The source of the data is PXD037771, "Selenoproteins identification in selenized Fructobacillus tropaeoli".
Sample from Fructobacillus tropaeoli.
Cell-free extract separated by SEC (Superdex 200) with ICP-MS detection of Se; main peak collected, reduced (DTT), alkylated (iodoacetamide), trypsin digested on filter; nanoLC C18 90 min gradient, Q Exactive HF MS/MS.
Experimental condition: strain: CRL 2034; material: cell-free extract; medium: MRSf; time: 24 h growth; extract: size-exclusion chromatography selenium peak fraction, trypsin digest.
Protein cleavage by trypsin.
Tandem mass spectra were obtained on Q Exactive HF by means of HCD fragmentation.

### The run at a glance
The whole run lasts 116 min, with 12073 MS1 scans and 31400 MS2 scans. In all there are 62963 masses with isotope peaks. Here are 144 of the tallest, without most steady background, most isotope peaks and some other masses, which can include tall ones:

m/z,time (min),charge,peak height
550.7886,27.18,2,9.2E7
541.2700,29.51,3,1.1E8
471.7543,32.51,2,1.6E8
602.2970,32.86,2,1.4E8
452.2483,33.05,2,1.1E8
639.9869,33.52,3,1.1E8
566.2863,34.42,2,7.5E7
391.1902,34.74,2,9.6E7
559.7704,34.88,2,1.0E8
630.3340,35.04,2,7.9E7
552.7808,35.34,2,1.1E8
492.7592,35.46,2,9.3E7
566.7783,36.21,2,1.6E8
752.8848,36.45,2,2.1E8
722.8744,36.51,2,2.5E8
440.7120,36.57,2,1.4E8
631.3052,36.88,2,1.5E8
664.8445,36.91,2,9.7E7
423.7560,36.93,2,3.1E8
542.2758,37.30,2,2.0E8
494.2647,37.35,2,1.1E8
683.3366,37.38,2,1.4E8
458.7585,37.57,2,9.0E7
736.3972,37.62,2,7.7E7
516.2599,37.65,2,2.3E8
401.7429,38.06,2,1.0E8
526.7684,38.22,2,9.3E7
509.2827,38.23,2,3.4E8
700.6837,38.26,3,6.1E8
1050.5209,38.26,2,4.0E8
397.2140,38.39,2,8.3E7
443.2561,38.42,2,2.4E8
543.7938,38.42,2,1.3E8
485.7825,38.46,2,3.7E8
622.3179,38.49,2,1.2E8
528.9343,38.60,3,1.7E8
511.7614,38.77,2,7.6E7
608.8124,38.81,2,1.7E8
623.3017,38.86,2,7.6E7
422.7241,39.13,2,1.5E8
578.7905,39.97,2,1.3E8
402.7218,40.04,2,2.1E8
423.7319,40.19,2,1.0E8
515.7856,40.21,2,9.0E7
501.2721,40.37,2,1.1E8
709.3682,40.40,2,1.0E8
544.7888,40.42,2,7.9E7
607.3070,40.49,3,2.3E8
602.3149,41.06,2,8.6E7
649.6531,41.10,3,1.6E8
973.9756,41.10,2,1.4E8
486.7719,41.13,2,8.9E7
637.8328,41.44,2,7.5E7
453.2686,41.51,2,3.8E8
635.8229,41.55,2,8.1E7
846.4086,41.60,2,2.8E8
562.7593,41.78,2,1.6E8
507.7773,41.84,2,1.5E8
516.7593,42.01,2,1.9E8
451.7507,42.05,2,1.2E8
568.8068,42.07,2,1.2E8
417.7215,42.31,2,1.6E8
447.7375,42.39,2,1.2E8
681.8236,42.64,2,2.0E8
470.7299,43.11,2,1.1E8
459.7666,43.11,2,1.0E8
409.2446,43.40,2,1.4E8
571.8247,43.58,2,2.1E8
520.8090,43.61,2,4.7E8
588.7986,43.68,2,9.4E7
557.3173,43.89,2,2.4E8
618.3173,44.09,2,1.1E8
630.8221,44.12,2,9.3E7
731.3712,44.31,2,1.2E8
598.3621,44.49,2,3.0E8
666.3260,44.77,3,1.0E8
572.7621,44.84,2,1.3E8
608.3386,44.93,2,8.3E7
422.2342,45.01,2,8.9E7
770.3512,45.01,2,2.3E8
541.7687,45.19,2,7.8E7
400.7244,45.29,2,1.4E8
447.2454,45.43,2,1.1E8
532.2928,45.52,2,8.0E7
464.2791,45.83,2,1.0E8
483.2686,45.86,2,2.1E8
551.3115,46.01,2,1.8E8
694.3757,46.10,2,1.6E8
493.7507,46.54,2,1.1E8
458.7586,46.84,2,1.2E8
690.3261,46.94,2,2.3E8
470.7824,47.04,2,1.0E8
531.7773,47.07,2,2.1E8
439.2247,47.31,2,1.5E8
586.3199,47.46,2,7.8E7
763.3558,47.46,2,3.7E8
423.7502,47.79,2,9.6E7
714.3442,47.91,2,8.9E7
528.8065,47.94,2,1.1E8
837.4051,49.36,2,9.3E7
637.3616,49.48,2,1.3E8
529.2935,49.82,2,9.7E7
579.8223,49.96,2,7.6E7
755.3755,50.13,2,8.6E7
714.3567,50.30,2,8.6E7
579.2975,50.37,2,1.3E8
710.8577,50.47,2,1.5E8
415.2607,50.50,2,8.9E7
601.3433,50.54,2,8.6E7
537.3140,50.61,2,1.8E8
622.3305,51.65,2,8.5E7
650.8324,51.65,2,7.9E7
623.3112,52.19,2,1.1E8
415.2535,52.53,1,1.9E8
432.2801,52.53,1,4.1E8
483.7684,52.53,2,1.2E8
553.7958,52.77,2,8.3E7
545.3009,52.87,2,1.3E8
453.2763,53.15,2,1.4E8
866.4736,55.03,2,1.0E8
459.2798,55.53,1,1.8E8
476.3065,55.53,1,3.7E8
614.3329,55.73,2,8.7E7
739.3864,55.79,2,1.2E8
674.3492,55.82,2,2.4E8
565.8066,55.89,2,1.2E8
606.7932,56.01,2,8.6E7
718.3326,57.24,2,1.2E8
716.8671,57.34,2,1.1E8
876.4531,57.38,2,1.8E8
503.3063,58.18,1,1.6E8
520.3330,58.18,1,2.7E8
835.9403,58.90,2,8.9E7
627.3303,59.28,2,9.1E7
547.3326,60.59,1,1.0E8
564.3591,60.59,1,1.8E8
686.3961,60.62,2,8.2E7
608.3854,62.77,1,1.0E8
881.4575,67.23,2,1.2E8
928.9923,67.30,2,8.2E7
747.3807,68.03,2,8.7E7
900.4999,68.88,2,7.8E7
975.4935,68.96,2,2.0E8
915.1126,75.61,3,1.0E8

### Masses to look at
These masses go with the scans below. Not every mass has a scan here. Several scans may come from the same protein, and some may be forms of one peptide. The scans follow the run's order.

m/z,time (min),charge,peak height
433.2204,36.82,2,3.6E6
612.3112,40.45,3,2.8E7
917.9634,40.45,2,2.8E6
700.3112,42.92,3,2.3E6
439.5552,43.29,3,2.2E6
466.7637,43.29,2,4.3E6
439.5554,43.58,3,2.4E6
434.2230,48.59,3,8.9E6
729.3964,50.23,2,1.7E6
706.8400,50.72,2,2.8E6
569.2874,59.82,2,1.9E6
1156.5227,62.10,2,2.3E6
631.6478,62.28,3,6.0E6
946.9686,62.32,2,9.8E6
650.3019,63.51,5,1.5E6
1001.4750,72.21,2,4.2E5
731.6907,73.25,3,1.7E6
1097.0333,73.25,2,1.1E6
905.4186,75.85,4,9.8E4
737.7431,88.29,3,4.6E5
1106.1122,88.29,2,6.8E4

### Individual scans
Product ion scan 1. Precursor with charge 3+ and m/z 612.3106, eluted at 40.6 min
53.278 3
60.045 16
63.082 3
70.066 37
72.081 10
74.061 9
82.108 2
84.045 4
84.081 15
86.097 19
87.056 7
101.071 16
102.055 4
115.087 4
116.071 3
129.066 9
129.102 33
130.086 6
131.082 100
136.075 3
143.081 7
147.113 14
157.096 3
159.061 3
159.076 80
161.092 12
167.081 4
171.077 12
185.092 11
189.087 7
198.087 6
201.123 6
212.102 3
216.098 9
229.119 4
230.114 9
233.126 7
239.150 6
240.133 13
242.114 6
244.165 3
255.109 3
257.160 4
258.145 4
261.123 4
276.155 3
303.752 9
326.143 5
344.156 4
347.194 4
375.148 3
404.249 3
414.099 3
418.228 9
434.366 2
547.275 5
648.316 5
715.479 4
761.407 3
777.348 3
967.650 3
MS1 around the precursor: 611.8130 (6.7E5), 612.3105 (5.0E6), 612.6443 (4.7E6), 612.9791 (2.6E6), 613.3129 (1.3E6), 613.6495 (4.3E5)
Marked peaks: 60.05: a1, 70.07: imm P, 74.06: y1++, 84.05: imm E-H2O, 84.08: imm K-NH3, 86.10: imm L/I, 101.07: imm Q, 102.06: imm E, 115.09: internal AA-CO, 129.07: internal AG, 129.10: y1-H2O, 130.09: y1-NH3, 131.08: a2, 136.08: imm Y, 143.08: internal AA, 147.11: y1, 157.10: internal PS-CO, 159.08: b2, 167.08: internal PS-H2O, 185.09: internal PS, 198.09: internal SQ-H2O, 201.12: internal SL, 212.10: b3-H2O, 216.10: internal SQ, 230.11: b3, 233.13: internal PY-CO, 257.16: internal QK, 258.15: y2-H2O, 261.12: internal PY, 276.16: y2, 344.16: internal AGSQ, 347.19: y3, 418.23: y4, 547.28: y5, 648.32: y6, 761.41: y7
Hits:
  SAAGSQKPYPSLTEAAEK - high

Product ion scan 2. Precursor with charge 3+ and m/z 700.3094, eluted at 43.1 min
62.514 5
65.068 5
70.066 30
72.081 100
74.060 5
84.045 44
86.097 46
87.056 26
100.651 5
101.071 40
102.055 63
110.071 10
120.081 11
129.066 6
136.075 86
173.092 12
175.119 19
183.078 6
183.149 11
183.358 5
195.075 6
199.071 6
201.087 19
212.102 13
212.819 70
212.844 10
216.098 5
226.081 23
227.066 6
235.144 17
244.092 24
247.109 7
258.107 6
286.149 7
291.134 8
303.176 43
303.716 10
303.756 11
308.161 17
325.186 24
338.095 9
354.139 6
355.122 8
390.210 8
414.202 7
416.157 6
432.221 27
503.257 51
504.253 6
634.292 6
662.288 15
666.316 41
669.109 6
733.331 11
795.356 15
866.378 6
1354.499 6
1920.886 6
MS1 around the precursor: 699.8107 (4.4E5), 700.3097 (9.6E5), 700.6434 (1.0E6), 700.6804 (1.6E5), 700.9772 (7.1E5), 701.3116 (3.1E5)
Marked peaks: 72.08: imm V, 84.05: imm E-H2O, 87.06: imm N, 101.07: imm Q, 102.06: imm E, 110.07: imm H, 120.08: imm F, 136.08: imm Y, 173.09: internal EA-CO, 175.12: y1, 183.08: internal EA-H2O, 201.09: internal EA, 216.10: internal EN-CO, 226.08: internal EN-H2O, 235.14: a2, 244.09: internal EN, 258.11: internal QE, 286.15: y2-NH3, 303.18: y2, 414.20: y3-H2O, 416.16: internal YDH, 432.22: y3, 503.26: y4, 634.29: a5, 662.29: b5, 666.32: y5, 733.33: b6, 795.36: y6
Hits:
  VYDHFAQENEAEYAEQR - high

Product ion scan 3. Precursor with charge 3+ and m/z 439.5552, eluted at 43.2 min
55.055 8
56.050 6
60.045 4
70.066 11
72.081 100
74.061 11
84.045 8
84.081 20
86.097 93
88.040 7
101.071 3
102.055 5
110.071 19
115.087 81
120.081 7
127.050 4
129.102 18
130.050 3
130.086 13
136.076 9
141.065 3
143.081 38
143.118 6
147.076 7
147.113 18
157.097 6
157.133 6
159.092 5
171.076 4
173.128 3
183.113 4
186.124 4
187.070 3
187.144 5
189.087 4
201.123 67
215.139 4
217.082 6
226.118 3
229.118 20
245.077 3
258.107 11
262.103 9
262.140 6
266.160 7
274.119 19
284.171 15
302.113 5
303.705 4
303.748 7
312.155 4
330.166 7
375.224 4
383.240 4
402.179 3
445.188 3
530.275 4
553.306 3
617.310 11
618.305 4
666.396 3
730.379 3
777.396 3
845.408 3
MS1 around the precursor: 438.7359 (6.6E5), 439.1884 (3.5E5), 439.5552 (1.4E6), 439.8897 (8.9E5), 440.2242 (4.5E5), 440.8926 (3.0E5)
Marked peaks: 60.05: imm S, 72.08: imm V, 74.06: y1++, 84.08: imm K-NH3, 86.10: imm L/I, 88.04: imm D, 110.07: imm H, 115.09: a2, 129.10: y1-H2O, 130.09: y1-NH3, 143.08: b2, 147.11: y1, 173.13: internal LS-CO, 183.11: internal LS-H2O, 187.07: internal AD, 187.14: internal LT-CO, 189.09: internal TD-CO, 201.12: internal LS, 215.14: internal LT, 217.08: internal TD, 229.12: internal DL, 258.11: b3, 266.16: y2-H2O, 284.17: y2, 312.16: internal DLT-H2O, 330.17: internal DLT, 383.24: y3, 530.28: y4, 553.31: y5-CH4SO, 617.31: y5, 666.40: y6-CH4SO, 730.38: y6, 845.41: y7
Hits:
  AADLTDLSM[Oxidation]VHK - high

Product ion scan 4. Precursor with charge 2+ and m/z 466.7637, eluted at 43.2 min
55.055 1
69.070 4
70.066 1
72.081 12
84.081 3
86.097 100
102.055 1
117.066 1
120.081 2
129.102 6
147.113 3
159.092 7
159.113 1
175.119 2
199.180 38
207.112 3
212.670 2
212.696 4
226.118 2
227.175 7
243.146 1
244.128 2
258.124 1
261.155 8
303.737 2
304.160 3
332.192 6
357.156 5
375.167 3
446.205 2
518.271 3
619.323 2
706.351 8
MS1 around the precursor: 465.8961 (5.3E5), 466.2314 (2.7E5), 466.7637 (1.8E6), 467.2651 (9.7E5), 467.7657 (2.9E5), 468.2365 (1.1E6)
Marked peaks: 84.08: imm K-NH3, 86.10: imm L/I, 129.10: y1-H2O, 147.11: y1, 159.09: imm W, 199.18: a2, 227.18: b2, 243.15: y2-H2O, 244.13: y2-NH3, 258.12: internal WA, 261.16: y2, 332.19: y3, 357.16: internal STW-H2O, 375.17: internal STW, 446.21: internal STWA, 518.27: y4, 619.32: y5, 706.35: y6
Hits:
  IISTWANK - high

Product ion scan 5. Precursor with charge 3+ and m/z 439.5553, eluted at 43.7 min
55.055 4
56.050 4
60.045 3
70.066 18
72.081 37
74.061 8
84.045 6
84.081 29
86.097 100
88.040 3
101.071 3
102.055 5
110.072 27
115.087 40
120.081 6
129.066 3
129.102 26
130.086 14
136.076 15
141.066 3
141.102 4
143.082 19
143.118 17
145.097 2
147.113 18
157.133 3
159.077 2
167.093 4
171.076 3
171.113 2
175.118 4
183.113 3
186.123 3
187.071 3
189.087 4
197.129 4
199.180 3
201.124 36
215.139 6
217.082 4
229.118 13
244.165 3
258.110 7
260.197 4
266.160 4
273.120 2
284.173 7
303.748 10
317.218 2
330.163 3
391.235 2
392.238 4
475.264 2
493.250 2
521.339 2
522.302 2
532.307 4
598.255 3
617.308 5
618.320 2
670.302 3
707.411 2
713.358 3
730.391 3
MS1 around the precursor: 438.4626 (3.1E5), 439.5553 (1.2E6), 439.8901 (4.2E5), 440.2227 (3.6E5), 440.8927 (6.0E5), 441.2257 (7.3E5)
Same precursor as scan 3. The peaks in common include that scan's b2, b3, y1, y1++, y2, y5 and y6.
Marked peaks: 60.05: imm S, 72.08: imm V, 74.06: y1++, 84.08: imm K-NH3, 86.10: imm L/I, 88.04: imm D, 110.07: imm H, 115.09: a2, 129.10: y1-H2O, 130.09: y1-NH3, 143.08: b2, 147.11: y1, 159.08: internal AD-CO, 183.11: internal LS-H2O, 187.07: internal AD, 189.09: internal TD-CO, 197.13: internal LT-H2O, 201.12: internal LS, 215.14: internal LT, 217.08: internal TD, 229.12: internal DL, 258.11: b3, 266.16: y2-H2O, 284.17: y2, 617.31: y5, 713.36: y6-NH3, 730.39: y6
Hits:
  AADLTDLSM[Oxidation]VHK - high

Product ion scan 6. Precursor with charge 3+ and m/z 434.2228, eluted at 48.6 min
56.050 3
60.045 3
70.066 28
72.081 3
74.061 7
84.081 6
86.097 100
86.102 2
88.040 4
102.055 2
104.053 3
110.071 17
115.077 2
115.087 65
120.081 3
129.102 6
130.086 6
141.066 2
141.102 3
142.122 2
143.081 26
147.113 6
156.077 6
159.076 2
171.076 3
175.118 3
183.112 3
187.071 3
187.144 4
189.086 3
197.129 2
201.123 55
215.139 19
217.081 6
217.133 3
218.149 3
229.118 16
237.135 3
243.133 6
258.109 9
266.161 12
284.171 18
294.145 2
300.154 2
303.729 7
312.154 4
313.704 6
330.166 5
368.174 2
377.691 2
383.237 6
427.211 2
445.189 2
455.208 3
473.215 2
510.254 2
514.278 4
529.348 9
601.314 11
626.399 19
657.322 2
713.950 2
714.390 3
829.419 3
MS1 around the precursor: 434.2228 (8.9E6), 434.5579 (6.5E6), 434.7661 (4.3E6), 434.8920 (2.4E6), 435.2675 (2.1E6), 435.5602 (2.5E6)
Relative to scan 3, this peptide measures about 16.00 Da lighter. Shared peaks include that scan's b2, b3, y1, y1++, y2 and y3. Shifted by that mass: scan 3's y4 to 514.28, y5 to 601.31, y6 to 714.39, y7 to 829.42.
Marked peaks: 60.05: imm S, 72.08: imm V, 74.06: y1++, 84.08: imm K-NH3, 86.10: imm L/I, 88.04: imm D, 104.05: imm M, 110.07: imm H, 115.09: a2, 129.10: y1-H2O, 130.09: y1-NH3, 143.08: b2, 147.11: y1, 159.08: internal AD-CO, 183.11: internal LS-H2O, 187.07: internal AD, 187.14: internal LT-CO, 189.09: internal TD-CO, 197.13: internal LT-H2O, 201.12: internal LS, 215.14: internal LT, 217.08: internal TD, 229.12: internal DL, 237.14: internal VH, 258.11: b3, 266.16: y2-H2O, 284.17: y2, 300.15: internal ADL, 312.15: internal DLT-H2O, 330.17: internal DLT, 368.17: internal MVH, 383.24: y3, 445.19: internal DLTD, 455.21: internal SMVH, 514.28: y4, 601.31: y5, 714.39: y6, 829.42: y7
Hits:
  AADLTDLSMVHK - high

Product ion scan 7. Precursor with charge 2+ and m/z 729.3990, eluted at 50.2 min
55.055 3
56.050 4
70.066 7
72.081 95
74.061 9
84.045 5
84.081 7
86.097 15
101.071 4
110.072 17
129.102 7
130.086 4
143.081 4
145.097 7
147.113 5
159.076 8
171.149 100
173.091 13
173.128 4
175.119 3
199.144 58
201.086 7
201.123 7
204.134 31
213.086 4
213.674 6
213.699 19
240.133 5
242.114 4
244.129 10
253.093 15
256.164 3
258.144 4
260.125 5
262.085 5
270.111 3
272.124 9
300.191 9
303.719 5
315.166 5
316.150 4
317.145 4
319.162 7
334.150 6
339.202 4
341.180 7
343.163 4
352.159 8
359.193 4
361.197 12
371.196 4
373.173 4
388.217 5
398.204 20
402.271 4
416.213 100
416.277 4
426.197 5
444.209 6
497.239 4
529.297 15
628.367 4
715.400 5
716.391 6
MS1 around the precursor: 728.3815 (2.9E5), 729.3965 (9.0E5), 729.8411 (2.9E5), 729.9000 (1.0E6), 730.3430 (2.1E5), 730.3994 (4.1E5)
Marked peaks: 70.07: imm P, 72.08: imm V, 74.06: imm T, 84.05: imm E-H2O, 84.08: imm K-NH3, 86.10: imm L/I, 129.10: y1-H2O, 130.09: y1-NH3, 147.11: y1, 159.08: internal TG, 171.15: a2, 173.13: internal VT-CO, 199.14: b2, 201.12: internal VT, 204.13: y2, 213.09: internal PD, 240.13: internal VTG-H2O, 242.11: internal TGT-H2O, 258.14: internal VTG, 260.13: internal TGT, 270.11: internal PDG, 300.19: b3, 315.17: internal GTGV, 316.15: internal VES, 317.15: internal TGTG, 319.16: y3, 339.20: b4-H2O, 359.19: internal VTGT, 373.17: internal GVES, 398.20: y4-H2O, 416.21: y4, 529.30: y5, 628.37: y6, 715.40: y7
Hits:
  VVTGTGVESVLPDGK - high

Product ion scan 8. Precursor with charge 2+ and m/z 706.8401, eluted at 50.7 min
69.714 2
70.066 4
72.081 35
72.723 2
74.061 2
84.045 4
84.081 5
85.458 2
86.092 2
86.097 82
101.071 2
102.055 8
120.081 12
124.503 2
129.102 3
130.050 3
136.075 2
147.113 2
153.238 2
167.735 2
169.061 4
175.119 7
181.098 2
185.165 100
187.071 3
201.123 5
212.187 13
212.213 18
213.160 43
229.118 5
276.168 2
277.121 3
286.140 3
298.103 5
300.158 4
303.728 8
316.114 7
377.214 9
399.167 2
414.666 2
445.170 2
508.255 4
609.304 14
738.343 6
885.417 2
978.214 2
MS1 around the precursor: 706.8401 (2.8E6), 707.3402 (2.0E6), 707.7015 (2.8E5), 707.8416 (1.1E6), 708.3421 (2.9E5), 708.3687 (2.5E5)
Marked peaks: 72.08: imm V, 74.06: imm T, 84.05: imm E-H2O, 86.10: imm L/I, 102.06: imm E, 120.08: imm F, 169.06: internal EG-H2O, 175.12: y1, 185.17: a2, 187.07: internal EG, 201.12: internal VE-CO, 213.16: b2, 229.12: internal VE, 276.17: y2, 277.12: internal EF, 286.14: internal VEG, 298.10: internal EGE-H2O, 316.11: internal EGE, 377.21: y3, 508.26: y4, 609.30: y5, 738.34: y6, 885.42: y7
Hits:
  LVEGEFETMTTR - high

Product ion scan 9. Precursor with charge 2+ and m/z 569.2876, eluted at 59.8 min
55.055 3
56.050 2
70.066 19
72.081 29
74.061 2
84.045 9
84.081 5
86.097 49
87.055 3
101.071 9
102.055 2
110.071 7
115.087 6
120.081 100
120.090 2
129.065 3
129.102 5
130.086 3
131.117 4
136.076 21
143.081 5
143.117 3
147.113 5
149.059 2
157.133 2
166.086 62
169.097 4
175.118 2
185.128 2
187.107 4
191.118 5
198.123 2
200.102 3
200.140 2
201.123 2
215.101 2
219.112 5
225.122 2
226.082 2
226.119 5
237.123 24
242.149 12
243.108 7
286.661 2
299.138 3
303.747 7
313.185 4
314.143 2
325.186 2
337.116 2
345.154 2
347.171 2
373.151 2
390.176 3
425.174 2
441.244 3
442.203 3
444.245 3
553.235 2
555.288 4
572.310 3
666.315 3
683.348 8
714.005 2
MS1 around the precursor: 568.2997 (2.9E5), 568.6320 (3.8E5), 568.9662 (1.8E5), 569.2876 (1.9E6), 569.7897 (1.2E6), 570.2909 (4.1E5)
Marked peaks: 84.05: imm Q-NH3, 86.10: imm L/I, 87.06: imm N, 101.07: imm Q, 115.09: internal AA-CO, 120.08: imm F, 143.08: internal AA, 166.09: y1, 200.10: internal QA, 219.11: y2-H2O, 225.12: b2-NH3, 237.12: y2, 242.15: b2, 243.11: internal QN, 313.19: b3, 314.14: internal AQN, 347.17: internal QFA, 390.18: internal NQF, 441.24: b4, 442.20: internal QAQN, 555.29: b5, 666.32: b6-NH3, 683.35: b6
Hits:
  LQAQNQFAAF - high

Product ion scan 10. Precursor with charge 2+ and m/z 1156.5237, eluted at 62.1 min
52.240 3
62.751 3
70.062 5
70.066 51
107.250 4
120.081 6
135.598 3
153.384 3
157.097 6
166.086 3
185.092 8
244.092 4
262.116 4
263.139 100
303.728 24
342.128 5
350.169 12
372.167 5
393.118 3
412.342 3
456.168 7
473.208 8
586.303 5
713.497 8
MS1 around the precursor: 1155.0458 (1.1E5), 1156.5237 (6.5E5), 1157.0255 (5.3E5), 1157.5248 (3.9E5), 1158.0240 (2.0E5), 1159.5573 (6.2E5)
Marked peaks: 70.07: imm P, 120.08: imm F, 157.10: internal SP-CO, 166.09: y1, 185.09: internal SP, 244.09: internal EN, 263.14: y2, 342.13: internal PDE, 350.17: y3, 372.17: b3, 473.21: b4, 586.30: b5
Hits:
  AYHTLVSGESEVPDENFSSPF - medium

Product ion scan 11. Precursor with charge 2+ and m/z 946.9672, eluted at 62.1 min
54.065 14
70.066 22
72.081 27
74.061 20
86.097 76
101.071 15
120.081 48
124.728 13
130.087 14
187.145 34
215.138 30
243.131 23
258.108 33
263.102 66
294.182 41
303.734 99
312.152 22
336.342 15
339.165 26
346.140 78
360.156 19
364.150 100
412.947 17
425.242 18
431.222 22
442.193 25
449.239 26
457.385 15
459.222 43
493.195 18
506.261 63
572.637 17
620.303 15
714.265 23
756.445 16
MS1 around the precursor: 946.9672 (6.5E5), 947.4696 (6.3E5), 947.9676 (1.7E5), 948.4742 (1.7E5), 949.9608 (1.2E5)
Marked peaks: 70.07: imm P, 72.08: imm V, 74.06: imm T, 86.10: imm L/I, 101.07: imm Q, 120.08: imm F, 130.09: y1-NH3, 187.15: internal TI-CO, 215.14: internal TI, 243.13: internal IE, 258.11: internal EQ, 263.10: b2, 294.18: y2, 346.14: b3-H2O, 360.16: internal PDF, 364.15: b3, 442.19: internal PTEN, 459.22: b4-H2O, 506.26: y4, 620.30: y5
Hits:
  FDTIEQVLPTENPDFK - fairly high

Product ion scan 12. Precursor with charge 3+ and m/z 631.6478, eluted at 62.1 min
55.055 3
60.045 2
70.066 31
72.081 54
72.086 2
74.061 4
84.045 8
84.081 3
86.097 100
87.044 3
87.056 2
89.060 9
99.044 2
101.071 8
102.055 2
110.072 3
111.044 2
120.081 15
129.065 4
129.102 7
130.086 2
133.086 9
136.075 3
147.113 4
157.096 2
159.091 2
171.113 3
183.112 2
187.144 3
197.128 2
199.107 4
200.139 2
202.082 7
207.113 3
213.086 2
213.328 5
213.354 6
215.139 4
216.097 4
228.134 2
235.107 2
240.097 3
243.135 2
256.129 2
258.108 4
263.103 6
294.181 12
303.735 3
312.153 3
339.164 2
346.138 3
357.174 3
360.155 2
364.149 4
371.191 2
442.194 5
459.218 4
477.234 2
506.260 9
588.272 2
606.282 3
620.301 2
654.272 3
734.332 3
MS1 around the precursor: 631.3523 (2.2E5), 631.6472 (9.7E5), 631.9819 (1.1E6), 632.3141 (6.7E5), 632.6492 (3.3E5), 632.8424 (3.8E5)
The same neutral mass as scan 11, at another charge and at about the same time. Recurring here: that scan's b2, b3, y2, y4 and y5.
Marked peaks: 70.07: imm P, 72.08: imm V, 74.06: y1++, 84.05: imm E-H2O, 84.08: imm K-NH3, 86.10: imm L/I, 87.06: imm N, 101.07: imm Q, 102.06: imm E, 120.08: imm F, 129.10: y1-H2O, 130.09: y1-NH3, 147.11: y1, 171.11: internal PT-CO, 187.14: internal TI-CO, 197.13: internal TI-H2O, 199.11: internal PT, 200.14: internal QV-CO, 213.09: internal PD, 215.14: internal TI, 228.13: internal QV, 235.11: a2, 240.10: internal EQ-H2O, 243.14: internal IE, 258.11: internal EQ, 263.10: b2, 294.18: y2, 339.16: internal EQV-H2O, 346.14: b3-H2O, 357.17: internal EQV, 360.16: internal PDF, 364.15: b3, 371.19: internal IEQ, 442.19: internal PTEN, 459.22: b4-H2O, 477.23: b4, 506.26: y4, 588.27: b5-H2O, 606.28: b5, 620.30: y5, 654.27: internal PTENPD, 734.33: b6
Hits:
  FDTIEQVLPTENPDFK - high

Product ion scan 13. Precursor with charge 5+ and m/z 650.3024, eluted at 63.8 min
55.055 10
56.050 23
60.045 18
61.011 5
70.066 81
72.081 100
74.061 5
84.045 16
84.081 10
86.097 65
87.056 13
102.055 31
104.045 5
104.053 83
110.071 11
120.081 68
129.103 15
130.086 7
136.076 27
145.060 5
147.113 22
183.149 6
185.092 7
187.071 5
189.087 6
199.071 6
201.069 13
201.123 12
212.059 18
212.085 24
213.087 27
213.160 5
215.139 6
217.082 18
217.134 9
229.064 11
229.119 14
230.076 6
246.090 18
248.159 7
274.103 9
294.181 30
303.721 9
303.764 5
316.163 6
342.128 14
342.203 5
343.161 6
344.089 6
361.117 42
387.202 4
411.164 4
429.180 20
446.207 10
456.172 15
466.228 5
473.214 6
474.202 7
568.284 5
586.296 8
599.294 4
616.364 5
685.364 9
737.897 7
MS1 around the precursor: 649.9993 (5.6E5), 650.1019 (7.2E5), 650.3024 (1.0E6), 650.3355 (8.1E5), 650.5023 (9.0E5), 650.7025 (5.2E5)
Marked peaks: 60.05: imm S, 70.07: imm P, 72.08: imm V, 74.06: y1++, 84.05: imm E-H2O, 84.08: imm K-NH3, 86.10: imm L/I, 87.06: imm N, 102.06: imm E, 110.07: imm H, 120.08: imm F, 129.10: y1-H2O, 130.09: y1-NH3, 136.08: imm Y, 145.06: internal SG, 147.11: y1, 185.09: internal SP, 187.07: internal GE, 189.09: internal ES-CO, 199.07: internal ES-H2O, 201.12: internal EV-CO, 213.09: internal PD, 213.16: internal LV, 215.14: internal TL, 217.08: internal ES, 229.12: internal EV, 274.10: internal SGE, 294.18: y2, 316.16: internal PFA, 342.13: internal PDE, 387.20: internal PFAA, 456.17: internal PDEN, 466.23: y4, 473.21: b4, 568.28: b5-H2O, 586.30: b5, 599.29: y11++, 685.36: b6
Hits:
  AYHTLVSGESEVPDENFSSPFAAAHHGDFK with an M+1 precursor - low

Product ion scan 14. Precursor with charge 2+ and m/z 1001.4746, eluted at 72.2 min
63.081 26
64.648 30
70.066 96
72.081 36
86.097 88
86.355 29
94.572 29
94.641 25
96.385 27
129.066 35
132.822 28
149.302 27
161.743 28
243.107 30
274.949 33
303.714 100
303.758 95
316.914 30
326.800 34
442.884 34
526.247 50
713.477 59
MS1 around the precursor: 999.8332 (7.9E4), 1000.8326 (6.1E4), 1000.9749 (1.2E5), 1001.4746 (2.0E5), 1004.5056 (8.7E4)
Marked peaks: 86.10: imm L/I, 129.07: b2, 526.25: y4
Hits:
  GAAGGDESSLFAADLLGMYR with an M+1 precursor - very low

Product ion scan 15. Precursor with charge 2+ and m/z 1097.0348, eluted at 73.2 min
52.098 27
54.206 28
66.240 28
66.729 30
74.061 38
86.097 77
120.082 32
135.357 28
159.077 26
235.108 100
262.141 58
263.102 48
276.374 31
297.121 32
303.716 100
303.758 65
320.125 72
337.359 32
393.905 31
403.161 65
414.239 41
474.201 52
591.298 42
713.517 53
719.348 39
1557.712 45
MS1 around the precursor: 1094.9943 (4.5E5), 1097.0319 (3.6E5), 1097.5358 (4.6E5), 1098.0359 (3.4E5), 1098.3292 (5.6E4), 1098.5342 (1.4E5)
Marked peaks: 74.06: imm T, 86.10: imm L/I, 120.08: imm F, 159.08: internal GT, 235.11: a2, 262.14: y2, 263.10: b2, 320.13: b3, 403.16: b4-H2O, 474.20: b5-H2O, 591.30: y5, 719.35: y6
Hits:
  DFGTAENADLEVVLQDTIDK - fairly high

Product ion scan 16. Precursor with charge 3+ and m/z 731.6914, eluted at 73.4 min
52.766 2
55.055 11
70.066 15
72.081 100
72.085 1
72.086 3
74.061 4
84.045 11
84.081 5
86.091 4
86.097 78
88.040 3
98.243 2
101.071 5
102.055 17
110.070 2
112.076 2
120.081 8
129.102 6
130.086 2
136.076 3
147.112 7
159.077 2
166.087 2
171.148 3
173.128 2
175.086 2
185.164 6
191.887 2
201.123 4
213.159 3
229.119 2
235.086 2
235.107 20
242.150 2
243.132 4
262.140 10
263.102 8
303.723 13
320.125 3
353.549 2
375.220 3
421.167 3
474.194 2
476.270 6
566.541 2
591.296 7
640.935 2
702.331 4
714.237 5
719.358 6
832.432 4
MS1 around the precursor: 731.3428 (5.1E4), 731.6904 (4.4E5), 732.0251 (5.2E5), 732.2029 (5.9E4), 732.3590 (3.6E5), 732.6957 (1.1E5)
The same neutral mass as scan 15, at another charge and at about the same time. Recurring here: that scan's b2, b3, y2, y5 and y6.
Marked peaks: 72.08: imm V, 74.06: y1++, 84.05: imm E-H2O, 84.08: imm K-NH3, 86.10: imm L/I, 88.04: a1, 101.07: imm Q, 102.06: imm E, 120.08: imm F, 129.10: y1-H2O, 130.09: y1-NH3, 147.11: y1, 159.08: internal GT, 185.16: internal VL-CO, 201.12: internal DL-CO, 213.16: internal VL, 229.12: internal DL, 235.11: a2, 242.15: internal LQ, 243.13: internal LE, 262.14: y2, 263.10: b2, 320.13: b3, 375.22: y3, 421.17: b4, 474.19: b5-H2O, 476.27: y4, 591.30: y5, 702.33: y6-NH3, 719.36: y6, 832.43: y7
Hits:
  DFGTAENADLEVVLQDTIDK - high

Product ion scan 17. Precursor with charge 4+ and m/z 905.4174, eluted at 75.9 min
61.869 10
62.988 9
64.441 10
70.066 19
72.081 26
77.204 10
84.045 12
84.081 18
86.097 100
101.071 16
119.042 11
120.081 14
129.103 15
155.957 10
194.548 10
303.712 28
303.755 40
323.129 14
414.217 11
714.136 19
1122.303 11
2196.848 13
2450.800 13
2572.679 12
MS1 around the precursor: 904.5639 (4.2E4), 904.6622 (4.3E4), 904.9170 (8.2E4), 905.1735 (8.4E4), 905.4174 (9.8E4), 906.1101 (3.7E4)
Marked peaks: no assignments
Hits: none found

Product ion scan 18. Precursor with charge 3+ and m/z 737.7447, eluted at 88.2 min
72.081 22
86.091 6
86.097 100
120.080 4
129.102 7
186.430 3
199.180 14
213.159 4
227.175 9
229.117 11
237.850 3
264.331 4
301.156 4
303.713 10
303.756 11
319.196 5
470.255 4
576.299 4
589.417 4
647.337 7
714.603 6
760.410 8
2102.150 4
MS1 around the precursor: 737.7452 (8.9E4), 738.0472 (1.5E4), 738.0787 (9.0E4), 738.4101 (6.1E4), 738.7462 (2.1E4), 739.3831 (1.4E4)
Marked peaks: 72.08: imm V, 86.10: imm L/I, 129.10: y1-H2O, 199.18: a2, 213.16: internal LV, 227.18: b2, 229.12: internal DL, 319.20: y3, 470.26: b5, 576.30: y5, 647.34: y6, 760.41: y7
Hits:
  IIAGDLDEIIDALVLAEQTAK - fairly high

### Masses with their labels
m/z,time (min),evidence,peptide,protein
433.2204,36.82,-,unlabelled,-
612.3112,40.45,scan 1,SAAGSQKPYPSLTEAAEK,Alpha-acetolactate decarboxylase (A0ABN9YLV9)
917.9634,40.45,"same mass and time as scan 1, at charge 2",SAAGSQKPYPSLTEAAEK,Alpha-acetolactate decarboxylase (A0ABN9YLV9)
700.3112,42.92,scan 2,VYDHFAQENEAEYAEQR,prfA
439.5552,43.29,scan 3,AADLTDLSM[Oxidation]VHK,Alpha-acetolactate decarboxylase (A0ABN9YLV9)
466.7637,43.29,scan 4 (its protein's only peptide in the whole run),IISTWANK,MFS family (AraJ) (A0A3F3H118) (rests on one peptide)
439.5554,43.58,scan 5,AADLTDLSM[Oxidation]VHK,Alpha-acetolactate decarboxylase (A0ABN9YLV9)
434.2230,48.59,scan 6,AADLTDLSMVHK,Alpha-acetolactate decarboxylase (A0ABN9YLV9)
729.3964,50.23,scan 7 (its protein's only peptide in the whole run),VVTGTGVESVLPDGK,Contains a TPM-fold domain (YgcG) (A0ABN9YRC9) (rests on one peptide)
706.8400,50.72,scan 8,LVEGEFETMTTR,Alpha-acetolactate decarboxylase (A0ABN9YLV9)
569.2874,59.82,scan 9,LQAQNQFAAF,Alpha-acetolactate decarboxylase (A0ABN9YLV9)
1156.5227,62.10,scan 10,AYHTLVSGESEVPDENFSSPF (uncertain),"Alpha-acetolactate decarboxylase (A0ABN9YLV9), if the peptide is right"
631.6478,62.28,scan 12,FDTIEQVLPTENPDFK,Alpha-acetolactate decarboxylase (A0ABN9YLV9)
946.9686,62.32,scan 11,FDTIEQVLPTENPDFK,Alpha-acetolactate decarboxylase (A0ABN9YLV9)
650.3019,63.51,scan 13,AYHTLVSGESEVPDENFSSPFAAAHHGDFK with an M+1 precursor (uncertain),"Alpha-acetolactate decarboxylase (A0ABN9YLV9), if the peptide is right"
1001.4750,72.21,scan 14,GAAGGDESSLFAADLLGMYR with an M+1 precursor (only a guess),"prfA, if the peptide is right"
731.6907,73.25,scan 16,DFGTAENADLEVVLQDTIDK,Alpha-acetolactate decarboxylase (A0ABN9YLV9)
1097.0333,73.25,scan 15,DFGTAENADLEVVLQDTIDK,Alpha-acetolactate decarboxylase (A0ABN9YLV9)
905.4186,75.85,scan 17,unlabelled,-
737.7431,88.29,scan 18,IIAGDLDEIIDALVLAEQTAK,prfA
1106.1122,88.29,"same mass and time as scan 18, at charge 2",IIAGDLDEIIDALVLAEQTAK,prfA

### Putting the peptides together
- Scans 1, 3, 5, 6, 8, 9, 11, 12, 15 and 16: 6 peptides of Alpha-acetolactate decarboxylase (R53137_KAKDMLNK_00381, A0ABN9YLV9). These scans cover residues 84-143 and 203-230 of its 236 residues. Scans 10 and 13 may belong here too.
- Scans 2 and 18: 2 peptides of Peptide chain release factor 1 (prfA, A0A3F3HEV7). These scans cover residues 278-294 and 332-352 of its 359 residues. Scan 14 may belong here too.